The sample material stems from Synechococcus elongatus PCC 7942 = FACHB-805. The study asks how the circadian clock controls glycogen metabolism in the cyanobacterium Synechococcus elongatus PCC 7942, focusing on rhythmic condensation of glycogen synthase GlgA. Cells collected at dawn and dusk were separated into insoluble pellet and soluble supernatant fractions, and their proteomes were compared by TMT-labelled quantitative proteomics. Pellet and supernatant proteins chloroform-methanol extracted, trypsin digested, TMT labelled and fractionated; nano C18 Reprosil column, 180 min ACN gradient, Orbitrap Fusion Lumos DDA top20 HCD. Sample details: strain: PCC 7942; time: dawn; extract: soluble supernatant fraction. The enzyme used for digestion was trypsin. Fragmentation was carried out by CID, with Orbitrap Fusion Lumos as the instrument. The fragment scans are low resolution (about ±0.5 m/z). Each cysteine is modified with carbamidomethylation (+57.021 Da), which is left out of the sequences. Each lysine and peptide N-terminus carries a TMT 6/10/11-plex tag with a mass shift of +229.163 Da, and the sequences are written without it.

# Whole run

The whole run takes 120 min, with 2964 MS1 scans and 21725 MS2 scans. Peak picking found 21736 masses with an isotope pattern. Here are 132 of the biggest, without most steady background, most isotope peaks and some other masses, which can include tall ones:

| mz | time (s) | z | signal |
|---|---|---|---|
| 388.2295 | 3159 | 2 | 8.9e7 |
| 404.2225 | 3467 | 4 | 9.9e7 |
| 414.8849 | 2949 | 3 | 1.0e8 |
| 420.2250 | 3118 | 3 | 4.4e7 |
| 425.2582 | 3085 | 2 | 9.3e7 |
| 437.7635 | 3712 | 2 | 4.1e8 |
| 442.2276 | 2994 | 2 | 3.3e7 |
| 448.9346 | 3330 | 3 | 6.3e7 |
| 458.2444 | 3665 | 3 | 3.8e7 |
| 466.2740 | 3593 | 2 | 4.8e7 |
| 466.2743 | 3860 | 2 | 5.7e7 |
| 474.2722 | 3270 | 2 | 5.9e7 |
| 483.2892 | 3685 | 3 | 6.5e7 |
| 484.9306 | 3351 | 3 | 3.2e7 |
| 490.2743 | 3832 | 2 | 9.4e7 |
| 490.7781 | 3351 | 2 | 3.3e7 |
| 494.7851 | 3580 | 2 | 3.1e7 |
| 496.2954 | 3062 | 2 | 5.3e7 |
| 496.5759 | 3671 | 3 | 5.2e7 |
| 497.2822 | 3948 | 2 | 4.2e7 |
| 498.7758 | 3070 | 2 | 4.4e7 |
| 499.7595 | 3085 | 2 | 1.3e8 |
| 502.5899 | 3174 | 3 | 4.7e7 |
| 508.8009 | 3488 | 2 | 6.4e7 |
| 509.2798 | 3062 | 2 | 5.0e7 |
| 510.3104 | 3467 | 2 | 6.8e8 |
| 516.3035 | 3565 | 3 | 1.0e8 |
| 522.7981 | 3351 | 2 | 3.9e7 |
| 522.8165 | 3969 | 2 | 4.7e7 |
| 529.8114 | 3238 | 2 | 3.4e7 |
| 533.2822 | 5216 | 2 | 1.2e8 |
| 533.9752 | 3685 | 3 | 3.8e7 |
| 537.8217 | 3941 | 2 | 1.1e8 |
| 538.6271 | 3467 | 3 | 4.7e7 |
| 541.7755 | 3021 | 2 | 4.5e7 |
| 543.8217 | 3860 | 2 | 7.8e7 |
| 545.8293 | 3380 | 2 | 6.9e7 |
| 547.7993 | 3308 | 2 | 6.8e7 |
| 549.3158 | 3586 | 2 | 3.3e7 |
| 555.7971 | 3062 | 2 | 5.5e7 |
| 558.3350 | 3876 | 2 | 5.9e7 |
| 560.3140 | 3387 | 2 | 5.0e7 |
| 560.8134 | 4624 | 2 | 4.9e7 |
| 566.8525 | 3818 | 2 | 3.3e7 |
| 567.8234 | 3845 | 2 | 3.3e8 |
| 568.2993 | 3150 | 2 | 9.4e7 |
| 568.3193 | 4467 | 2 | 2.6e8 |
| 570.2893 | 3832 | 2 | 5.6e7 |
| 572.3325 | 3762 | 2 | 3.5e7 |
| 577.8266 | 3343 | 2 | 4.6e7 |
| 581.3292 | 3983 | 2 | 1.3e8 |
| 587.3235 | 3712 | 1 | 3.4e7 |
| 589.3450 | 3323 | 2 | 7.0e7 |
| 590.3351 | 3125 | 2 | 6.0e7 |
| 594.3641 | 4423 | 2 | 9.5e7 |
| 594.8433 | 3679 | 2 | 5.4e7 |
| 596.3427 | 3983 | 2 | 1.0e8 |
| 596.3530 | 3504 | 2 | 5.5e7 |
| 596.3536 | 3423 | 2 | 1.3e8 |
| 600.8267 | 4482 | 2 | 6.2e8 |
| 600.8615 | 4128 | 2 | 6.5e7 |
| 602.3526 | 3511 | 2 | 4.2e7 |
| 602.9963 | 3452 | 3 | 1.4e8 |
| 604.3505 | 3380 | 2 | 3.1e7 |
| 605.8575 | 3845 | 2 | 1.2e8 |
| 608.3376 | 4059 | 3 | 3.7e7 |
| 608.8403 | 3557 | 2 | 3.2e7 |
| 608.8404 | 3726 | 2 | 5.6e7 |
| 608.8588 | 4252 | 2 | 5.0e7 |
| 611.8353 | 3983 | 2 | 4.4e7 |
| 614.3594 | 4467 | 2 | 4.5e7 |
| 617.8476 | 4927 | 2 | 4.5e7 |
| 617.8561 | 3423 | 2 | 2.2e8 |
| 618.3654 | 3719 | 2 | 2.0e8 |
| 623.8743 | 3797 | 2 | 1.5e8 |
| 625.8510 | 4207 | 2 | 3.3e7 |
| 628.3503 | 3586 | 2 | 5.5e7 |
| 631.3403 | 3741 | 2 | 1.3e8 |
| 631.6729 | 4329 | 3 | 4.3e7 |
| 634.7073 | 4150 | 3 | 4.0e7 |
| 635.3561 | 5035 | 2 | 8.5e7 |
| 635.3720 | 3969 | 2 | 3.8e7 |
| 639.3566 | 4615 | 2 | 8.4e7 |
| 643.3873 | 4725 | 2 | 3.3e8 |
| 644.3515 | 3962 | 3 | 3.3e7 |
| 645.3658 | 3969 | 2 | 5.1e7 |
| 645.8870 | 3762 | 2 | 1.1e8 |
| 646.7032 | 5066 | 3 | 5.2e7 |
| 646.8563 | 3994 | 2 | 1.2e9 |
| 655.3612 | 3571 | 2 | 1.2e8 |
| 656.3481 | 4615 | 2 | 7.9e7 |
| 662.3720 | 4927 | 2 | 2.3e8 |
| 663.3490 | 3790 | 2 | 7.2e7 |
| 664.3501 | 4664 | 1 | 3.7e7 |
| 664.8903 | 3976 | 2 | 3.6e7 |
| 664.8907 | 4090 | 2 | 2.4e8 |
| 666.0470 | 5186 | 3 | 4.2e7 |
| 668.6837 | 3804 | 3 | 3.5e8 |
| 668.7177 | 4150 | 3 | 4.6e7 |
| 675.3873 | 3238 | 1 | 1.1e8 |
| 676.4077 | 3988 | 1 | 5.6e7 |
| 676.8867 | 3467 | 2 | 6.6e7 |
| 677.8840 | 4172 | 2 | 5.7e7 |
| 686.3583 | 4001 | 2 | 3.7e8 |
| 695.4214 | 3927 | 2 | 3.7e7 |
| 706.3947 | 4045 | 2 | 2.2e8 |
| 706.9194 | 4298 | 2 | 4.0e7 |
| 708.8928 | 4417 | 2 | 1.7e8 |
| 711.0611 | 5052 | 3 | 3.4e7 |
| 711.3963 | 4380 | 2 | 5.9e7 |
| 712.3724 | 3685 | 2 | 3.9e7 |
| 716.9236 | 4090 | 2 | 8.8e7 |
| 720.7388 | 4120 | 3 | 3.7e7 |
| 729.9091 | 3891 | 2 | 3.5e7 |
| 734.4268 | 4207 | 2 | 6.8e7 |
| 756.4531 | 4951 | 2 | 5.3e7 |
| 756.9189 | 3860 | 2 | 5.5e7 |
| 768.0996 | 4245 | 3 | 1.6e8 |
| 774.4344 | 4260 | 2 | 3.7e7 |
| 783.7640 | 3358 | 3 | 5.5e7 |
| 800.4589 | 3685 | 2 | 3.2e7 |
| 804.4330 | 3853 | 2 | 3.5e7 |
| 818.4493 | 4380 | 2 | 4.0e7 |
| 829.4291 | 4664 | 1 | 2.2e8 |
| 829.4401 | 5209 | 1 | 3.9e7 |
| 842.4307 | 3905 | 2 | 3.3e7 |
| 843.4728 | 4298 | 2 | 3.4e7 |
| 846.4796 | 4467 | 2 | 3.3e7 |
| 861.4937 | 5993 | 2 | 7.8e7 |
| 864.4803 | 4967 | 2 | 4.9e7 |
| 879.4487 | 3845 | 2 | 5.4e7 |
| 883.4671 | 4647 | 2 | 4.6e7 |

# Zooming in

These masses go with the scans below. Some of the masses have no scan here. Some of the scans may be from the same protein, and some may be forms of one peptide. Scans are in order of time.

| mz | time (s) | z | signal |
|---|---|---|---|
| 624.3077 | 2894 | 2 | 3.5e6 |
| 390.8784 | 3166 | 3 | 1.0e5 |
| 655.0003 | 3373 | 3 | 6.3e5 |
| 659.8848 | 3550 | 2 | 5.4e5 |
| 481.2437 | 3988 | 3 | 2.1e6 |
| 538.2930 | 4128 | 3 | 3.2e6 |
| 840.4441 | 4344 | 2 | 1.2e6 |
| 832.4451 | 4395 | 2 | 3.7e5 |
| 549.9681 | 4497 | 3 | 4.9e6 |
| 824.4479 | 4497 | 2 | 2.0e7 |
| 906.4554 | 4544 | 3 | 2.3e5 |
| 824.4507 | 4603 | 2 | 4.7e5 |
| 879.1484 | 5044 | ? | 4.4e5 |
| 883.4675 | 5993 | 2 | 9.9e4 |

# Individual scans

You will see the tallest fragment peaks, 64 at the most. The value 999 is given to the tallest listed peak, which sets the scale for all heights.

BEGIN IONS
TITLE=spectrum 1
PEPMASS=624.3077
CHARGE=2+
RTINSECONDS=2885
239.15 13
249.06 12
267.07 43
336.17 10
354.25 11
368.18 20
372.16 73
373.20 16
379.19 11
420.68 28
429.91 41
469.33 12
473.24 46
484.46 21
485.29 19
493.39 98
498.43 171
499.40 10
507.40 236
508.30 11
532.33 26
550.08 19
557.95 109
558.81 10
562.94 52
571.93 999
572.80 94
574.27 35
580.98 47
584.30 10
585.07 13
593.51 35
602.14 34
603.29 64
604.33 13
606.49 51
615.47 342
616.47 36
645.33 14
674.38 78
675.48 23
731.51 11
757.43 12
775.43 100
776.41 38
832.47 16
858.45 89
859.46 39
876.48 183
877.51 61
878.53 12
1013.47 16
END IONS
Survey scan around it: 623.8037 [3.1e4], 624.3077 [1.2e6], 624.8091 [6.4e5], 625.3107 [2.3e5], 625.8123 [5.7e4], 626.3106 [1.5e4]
Marked peaks:
372.16  y3 +HES
473.24  y4 +T
574.27  y5 +T
532.33  b4
603.29  b5 +A
674.38  b6 +A
775.43  b7 +T
876.48  b8 +T
507.40  b9++ +H
571.93  b10++ +E
858.45  b8-H2O
498.43  b9-H2O++
615.47  precursor-H2O++
373.20  y3 isotope
604.33  b5 isotope
675.48  b6 isotope
776.41  b7 isotope
877.51  b8 isotope
First choice: SSGAAATTHES, confident

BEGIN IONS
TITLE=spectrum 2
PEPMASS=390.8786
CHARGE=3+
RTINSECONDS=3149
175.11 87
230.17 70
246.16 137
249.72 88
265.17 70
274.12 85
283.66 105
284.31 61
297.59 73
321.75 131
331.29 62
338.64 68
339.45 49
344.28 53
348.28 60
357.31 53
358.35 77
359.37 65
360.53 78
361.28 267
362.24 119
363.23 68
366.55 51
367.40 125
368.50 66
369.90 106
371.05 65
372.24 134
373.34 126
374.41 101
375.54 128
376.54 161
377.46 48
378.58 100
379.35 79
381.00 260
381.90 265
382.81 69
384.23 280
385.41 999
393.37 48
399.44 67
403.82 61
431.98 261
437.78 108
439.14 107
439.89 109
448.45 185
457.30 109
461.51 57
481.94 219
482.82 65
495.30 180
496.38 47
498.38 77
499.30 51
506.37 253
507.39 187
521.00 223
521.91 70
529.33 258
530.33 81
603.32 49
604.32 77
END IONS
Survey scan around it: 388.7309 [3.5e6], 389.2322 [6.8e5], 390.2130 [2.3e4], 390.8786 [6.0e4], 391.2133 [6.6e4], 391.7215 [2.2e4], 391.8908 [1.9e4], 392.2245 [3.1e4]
Marked peaks:
175.11  y1 +R
529.33  y4 +PQE
265.17  y4++
358.35  b1 +Q
495.30  b2 +H
321.75  b3++ +F
496.38  b2 isotope
530.33  y4 isotope
First choice: QHFPQER, probable

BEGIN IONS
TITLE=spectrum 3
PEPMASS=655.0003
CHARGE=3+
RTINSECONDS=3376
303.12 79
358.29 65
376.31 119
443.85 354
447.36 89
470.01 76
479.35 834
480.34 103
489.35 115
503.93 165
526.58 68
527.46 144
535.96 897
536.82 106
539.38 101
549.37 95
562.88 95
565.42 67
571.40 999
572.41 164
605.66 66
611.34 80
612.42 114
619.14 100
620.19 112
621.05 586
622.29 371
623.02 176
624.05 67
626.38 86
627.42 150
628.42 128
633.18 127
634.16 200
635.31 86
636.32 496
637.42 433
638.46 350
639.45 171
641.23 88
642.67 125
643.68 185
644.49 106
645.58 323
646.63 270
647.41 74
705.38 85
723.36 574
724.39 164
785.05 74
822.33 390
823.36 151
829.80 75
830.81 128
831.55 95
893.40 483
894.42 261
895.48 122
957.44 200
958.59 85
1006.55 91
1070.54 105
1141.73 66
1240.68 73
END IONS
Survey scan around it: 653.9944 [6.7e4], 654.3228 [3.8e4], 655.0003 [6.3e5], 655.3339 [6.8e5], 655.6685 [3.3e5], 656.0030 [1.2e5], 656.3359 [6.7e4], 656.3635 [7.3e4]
Marked peaks:
303.12  y2 +QR
489.35  y4 +DA
636.32  y5 +M[+15.9949]
723.36  y6 +S
822.33  y7 +V
893.40  y8 +A
447.36  y8++
1006.55  y9 +I
503.93  y9++
539.38  y10++ +A
358.29  b1 +Q
443.85  b6++
957.44  b7 +A
479.35  b7++
1070.54  b8 +I
535.96  b8++
1141.73  b9 +A
571.40  b9++
1240.68  b10 +V
621.05  b10++
830.81  b14++
705.38  y6-H2O
626.38  b4-H2O
823.36  y7 isotope
894.42  y8 isotope
958.59  b7 isotope
First choice: QTGQNQAIAVSM[+15.9949]DAQR, confident

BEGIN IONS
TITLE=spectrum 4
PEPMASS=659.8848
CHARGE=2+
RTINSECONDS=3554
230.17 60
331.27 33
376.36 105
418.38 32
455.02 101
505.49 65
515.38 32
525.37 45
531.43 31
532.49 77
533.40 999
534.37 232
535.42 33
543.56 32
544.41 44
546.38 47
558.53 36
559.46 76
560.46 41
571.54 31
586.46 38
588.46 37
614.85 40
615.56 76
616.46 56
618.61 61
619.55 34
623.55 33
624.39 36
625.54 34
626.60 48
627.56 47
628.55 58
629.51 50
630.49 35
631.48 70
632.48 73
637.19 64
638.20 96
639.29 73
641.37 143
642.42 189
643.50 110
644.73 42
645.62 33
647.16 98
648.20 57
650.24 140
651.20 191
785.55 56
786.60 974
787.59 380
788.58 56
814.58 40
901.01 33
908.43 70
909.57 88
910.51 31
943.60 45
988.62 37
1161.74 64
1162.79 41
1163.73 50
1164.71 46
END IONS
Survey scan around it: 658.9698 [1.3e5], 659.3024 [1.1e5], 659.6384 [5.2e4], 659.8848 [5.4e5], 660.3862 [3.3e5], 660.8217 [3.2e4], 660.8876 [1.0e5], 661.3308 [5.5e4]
Marked peaks:
376.36  y1 +K
618.61  y3 +LE
786.60  y5 +PA
988.62  y7 +SD
331.27  b1 +T
418.38  b2 +S
533.40  b3 +D
814.58  b6 +PAL
943.60  b7 +E
515.38  b3-H2O
651.20  precursor-H2O++
534.37  b3 isotope
787.59  y5 isotope
First choice: TSDPALEK, confident

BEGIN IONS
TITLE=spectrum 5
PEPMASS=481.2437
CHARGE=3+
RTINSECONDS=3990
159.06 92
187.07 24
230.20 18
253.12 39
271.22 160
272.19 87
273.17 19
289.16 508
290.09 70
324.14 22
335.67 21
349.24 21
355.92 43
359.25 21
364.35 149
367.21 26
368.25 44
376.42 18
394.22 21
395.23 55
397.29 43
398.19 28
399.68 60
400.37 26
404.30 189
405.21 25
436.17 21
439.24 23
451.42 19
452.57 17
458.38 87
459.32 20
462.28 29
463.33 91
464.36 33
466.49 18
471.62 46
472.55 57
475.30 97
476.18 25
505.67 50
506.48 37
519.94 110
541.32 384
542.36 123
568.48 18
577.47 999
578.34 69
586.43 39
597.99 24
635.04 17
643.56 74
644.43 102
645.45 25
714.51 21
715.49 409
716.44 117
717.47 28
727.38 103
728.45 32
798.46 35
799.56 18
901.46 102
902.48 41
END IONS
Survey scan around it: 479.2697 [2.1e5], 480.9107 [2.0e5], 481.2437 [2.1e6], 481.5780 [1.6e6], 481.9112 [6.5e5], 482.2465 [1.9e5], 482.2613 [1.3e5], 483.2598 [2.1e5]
Marked peaks:
289.16  y2 +NR
404.30  y3 +D
541.32  y4 +H
727.38  y5 +W
364.35  y5++
798.46  y6 +A
399.68  y6++
359.25  b1 +E
458.38  b2 +V
644.43  b3 +W
715.49  b4 +A
901.46  b5 +W
519.94  b6++ +H
577.47  b7++ +D
271.22  y4++ or y2-H2O
475.30  precursor-H2O+++
159.06  imm. W
405.21  y3 isotope
459.32  b2 isotope
645.45  b3 isotope
716.44  b4 isotope
728.45  y5 isotope
799.56  y6 isotope
902.48  b5 isotope
First choice: EVWAWHDNR, confident

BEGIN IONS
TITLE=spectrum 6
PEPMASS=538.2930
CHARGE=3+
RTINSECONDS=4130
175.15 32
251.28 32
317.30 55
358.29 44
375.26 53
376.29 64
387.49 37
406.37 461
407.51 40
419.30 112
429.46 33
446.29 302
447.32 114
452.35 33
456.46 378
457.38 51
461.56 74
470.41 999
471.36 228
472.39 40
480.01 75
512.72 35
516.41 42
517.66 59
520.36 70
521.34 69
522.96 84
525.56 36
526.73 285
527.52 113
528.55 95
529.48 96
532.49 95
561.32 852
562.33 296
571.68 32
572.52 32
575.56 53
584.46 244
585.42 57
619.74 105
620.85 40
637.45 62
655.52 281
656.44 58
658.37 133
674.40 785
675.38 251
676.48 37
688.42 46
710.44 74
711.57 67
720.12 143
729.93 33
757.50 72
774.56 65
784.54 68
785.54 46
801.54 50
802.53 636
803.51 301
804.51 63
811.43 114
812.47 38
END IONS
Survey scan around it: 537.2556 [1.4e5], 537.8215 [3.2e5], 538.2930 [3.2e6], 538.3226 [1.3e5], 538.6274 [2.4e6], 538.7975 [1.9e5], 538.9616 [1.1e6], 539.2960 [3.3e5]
Marked peaks:
175.15  y1 +R
375.26  y3 +AE
446.29  y4 +A
561.32  y5 +D
674.40  y6 +I
811.43  y7 +H
406.37  y7++
419.30  y11+++
358.29  b1 +Q
802.53  b5
470.41  b6++ +H
526.73  b7++ +I
584.46  b8++ +D
720.12  b11++ +AAE
637.45  b4-H2O
784.54  b5-H2O
655.52  b4 or b10++
532.49  precursor-H2O+++
447.32  y4 isotope
562.33  y5 isotope
675.38  y6 isotope
803.51  b5 isotope
812.47  y7 isotope
First choice: QIPSFHIDAAER, confident

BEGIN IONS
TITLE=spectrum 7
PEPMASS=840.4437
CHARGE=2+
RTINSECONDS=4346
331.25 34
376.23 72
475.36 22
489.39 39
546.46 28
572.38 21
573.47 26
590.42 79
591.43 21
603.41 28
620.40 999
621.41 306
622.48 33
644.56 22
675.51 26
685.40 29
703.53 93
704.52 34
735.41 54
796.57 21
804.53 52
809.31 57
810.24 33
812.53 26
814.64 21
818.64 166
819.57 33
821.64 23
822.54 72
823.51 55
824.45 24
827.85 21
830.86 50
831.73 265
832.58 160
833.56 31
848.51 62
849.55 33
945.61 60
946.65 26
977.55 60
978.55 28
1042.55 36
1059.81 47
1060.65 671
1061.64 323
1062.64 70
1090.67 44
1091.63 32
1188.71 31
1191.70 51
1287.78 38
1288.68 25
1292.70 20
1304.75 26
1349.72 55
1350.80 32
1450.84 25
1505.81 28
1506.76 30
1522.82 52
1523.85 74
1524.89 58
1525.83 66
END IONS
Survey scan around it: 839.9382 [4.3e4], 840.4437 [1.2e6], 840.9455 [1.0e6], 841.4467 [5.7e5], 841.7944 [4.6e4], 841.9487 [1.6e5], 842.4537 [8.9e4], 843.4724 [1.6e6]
Marked peaks:
620.40  y5
735.41  y6 +D
848.51  y7 +I
977.55  y8 +E
1090.67  y9 +I
1191.70  y10 +T
1292.70  y11 +T
1349.72  y12 +G
331.25  b1 +T
489.39  b3 +GT
590.42  b4 +T
703.53  b5 +I
945.61  b7 +EI
1060.65  b8 +D
1188.71  b10 +GA
1287.78  b11 +V
1505.81  b12 +W[+31.9898]
376.23  y2-NH3
475.36  y3-NH3
603.41  y5-NH3
572.38  b4-H2O
685.40  b5-H2O
1042.55  b8-H2O
804.53  a6
831.73  precursor-H2O++
591.43  b4 isotope
621.41  y5 isotope
704.52  b5 isotope
849.55  y7 isotope
946.65  b7 isotope
978.55  y8 isotope
1061.64  b8 isotope
1091.63  y9 isotope
1288.68  b11 isotope
1350.80  y12 isotope
1506.76  b12 isotope
First choice: TGTTIEIDGAVW[+31.9898]R, probable

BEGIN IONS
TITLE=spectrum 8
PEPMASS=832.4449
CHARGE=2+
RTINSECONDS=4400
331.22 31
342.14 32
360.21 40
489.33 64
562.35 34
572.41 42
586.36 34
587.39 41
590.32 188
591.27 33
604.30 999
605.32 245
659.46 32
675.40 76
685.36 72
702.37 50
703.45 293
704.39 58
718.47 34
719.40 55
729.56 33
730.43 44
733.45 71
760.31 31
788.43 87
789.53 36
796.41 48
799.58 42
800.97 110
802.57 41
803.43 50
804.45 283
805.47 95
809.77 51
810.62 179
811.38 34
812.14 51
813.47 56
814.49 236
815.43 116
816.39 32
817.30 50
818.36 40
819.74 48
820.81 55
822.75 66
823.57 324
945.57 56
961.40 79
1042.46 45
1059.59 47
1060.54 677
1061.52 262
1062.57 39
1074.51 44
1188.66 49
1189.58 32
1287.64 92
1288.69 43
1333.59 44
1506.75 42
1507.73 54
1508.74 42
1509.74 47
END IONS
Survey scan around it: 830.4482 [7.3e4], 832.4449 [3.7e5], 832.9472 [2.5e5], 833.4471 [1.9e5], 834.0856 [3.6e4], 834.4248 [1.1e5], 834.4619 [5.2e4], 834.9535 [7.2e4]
Compared with scan 7, the neutral mass is about 16.00 Da lighter. Recurring here: scan 7's b1, b3, b4, b5, b7, b8, b10 and b11. Shifted by that mass: scan 7's y5 to 604.30, y6 to 719.40, y8 to 961.40, y9 to 1074.51, y12 to 1333.59.
Marked peaks:
604.30  y5
719.40  y6 +D
961.40  y8 +EI
1074.51  y9 +I
1333.59  y12 +GTT
331.22  b1 +T
489.33  b3 +GT
590.32  b4 +T
703.45  b5 +I
945.57  b7 +EI
1060.54  b8 +D
1188.66  b10 +GA
1287.64  b11 +V
586.36  y5-H2O
702.37  y6-NH3
572.41  b4-H2O
685.36  b5-H2O
814.49  b6-H2O
1042.46  b8-H2O
562.35  a4
675.40  a5
804.45  a6
823.57  precursor-H2O++
591.27  b4 isotope
605.32  y5 isotope
704.39  b5 isotope
1061.52  b8 isotope
1189.58  b10 isotope
1288.69  b11 isotope
First choice: TGTTIEIDGAVW[+15.9949]R, likely

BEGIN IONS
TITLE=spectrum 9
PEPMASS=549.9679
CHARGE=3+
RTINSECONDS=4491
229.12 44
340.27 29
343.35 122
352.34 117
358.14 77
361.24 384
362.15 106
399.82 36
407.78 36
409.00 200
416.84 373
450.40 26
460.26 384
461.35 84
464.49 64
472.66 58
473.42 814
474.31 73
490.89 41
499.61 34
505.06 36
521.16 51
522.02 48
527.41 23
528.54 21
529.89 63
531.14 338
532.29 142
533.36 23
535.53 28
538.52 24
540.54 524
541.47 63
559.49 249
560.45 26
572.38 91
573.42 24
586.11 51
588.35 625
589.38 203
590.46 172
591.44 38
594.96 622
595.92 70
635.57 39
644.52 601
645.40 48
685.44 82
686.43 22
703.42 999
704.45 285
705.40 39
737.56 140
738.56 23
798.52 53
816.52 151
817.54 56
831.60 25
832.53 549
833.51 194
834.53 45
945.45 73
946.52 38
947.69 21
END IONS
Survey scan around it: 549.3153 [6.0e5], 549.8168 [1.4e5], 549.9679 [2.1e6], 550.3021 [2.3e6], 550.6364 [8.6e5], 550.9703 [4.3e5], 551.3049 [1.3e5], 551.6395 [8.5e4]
Marked peaks:
361.24  y2 +WR
460.26  y3 +V
588.35  y5 +GA
352.34  y6++ +D
816.52  y7 +I
409.00  y7++
529.89  y9++ +IE
832.53  b6
416.84  b6++
531.14  b8++ +ID
559.49  b9++ +G
594.96  b10++ +A
644.52  b11++ +V
737.56  b12++ +W
572.38  b4-H2O
685.44  b5-H2O
473.42  y8++ or b7++
703.42  y6 or b5
362.15  y2 isotope
573.42  b4-H2O isotope
589.38  y5 isotope
686.43  b5-H2O isotope
817.54  y7 isotope
833.51  b6 isotope
First choice: TGTTIEIDGAVWR, confident

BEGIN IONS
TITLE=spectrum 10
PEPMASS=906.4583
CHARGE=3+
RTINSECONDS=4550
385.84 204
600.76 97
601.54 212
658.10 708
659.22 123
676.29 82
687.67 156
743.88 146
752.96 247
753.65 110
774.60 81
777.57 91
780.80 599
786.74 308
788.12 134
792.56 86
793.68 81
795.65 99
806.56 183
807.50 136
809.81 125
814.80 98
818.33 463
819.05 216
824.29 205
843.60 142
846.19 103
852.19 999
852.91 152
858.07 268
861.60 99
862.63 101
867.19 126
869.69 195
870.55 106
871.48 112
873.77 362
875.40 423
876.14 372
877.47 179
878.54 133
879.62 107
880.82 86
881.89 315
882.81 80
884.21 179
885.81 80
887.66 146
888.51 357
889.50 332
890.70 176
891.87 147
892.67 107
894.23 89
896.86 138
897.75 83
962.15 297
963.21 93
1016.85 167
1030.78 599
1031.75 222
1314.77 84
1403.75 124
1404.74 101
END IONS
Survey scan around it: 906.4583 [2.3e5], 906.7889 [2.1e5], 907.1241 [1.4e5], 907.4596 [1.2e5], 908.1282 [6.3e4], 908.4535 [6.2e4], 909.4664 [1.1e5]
Marked peaks:
795.65  y8
1403.75  y13
385.84  b5++
601.54  b9++
1314.77  b10 +L
788.12  b12++ +PY
869.69  b13++ +Y
962.15  b15++ +GQ
1030.78  b16++ +H
687.67  b16+++
752.96  b18+++ +PV
786.74  b19+++ +T
824.29  b20+++ +I
858.07  b21+++ +T
658.10  b10++ or y7
881.89  y17++ or b22+++
1404.74  y13 isotope
First choice: GDRPDWSSALPYYGQHPVTITAG, probable

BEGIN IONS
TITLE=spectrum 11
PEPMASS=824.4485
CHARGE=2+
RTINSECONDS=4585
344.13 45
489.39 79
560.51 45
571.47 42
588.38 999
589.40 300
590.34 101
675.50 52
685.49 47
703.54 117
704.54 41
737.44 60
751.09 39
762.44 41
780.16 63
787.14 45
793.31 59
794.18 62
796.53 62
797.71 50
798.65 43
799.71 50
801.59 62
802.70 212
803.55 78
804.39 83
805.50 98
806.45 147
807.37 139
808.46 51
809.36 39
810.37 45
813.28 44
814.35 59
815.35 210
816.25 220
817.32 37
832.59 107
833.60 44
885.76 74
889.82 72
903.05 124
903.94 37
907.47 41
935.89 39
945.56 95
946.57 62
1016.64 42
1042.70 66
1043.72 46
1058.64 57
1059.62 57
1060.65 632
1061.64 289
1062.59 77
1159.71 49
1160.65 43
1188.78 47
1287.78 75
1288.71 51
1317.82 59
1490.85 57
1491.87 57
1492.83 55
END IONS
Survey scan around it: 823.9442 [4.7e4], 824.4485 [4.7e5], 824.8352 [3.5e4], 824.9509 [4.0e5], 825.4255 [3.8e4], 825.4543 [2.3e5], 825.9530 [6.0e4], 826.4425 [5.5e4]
Relative to scan 7, this peptide measures about 31.99 Da lighter. Recurring here: that scan's b3, b5, b8, b10 and b11. Shifted by that mass: that scan's y5 to 588.38, y8 to 945.56, y9 to 1058.64, y10 to 1159.71, y12 to 1317.82.
Marked peaks:
588.38  y5
945.56  y8 +EID
1058.64  y9 +I
1159.71  y10 +T
1317.82  y12 +GT
489.39  b3 +TGT
703.54  b5 +TI
832.59  b6 +E
1060.65  b8 +ID
1188.78  b10 +GA
1287.78  b11 +V
1042.70  b8-H2O
675.50  a5
815.35  precursor-H2O++
589.40  y5 isotope
704.54  b5 isotope
833.60  b6 isotope
946.57  y8 isotope
1043.72  b8-H2O isotope
1061.64  b8 isotope
1160.65  y10 isotope
1288.71  b11 isotope
First choice: TGTTIEIDGAVWR, confident

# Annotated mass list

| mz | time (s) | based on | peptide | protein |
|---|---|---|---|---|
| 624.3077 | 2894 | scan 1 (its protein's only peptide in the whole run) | SSGAAATTHES | purD (rests on one peptide) |
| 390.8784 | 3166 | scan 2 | QHFPQER | ispH |
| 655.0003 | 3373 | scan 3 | QTGQNQAIAVSM[+15.9949]DAQR | Gcp-like domain-containing protein (Q31N80) |
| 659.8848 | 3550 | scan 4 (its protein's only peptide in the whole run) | TSDPALEK | Probable proteinase (Q31MR7) (rests on one peptide) |
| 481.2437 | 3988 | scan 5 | EVWAWHDNR | Uncharacterized protein (Q31PF0) |
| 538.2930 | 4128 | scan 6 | QIPSFHIDAAER | ispH |
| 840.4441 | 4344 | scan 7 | TGTTIEIDGAVW[+31.9898]R | efp |
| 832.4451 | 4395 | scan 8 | TGTTIEIDGAVW[+15.9949]R (uncertain) | efp, if the peptide is right |
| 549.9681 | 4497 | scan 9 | TGTTIEIDGAVWR | efp |
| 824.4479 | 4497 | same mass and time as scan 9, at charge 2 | TGTTIEIDGAVWR | efp |
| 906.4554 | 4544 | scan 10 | GDRPDWSSALPYYGQHPVTITAG | Gcp-like domain-containing protein (Q31N80) |
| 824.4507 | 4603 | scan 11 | TGTTIEIDGAVWR | efp |
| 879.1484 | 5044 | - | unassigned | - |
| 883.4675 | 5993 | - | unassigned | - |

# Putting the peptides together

- Scans 2 and 6: 2 peptides of 4-hydroxy-3-methylbut-2-enyl diphosphate reductase (ispH, Q31S64). These scans cover residues 81-87 and 331-342 of its 398 residues.
- Scans 3 and 10: 2 peptides of Gcp-like domain-containing protein (Synpcc7942_1459, Q31N80). These scans cover residues 104-119 and 184-206 of its 206 residues.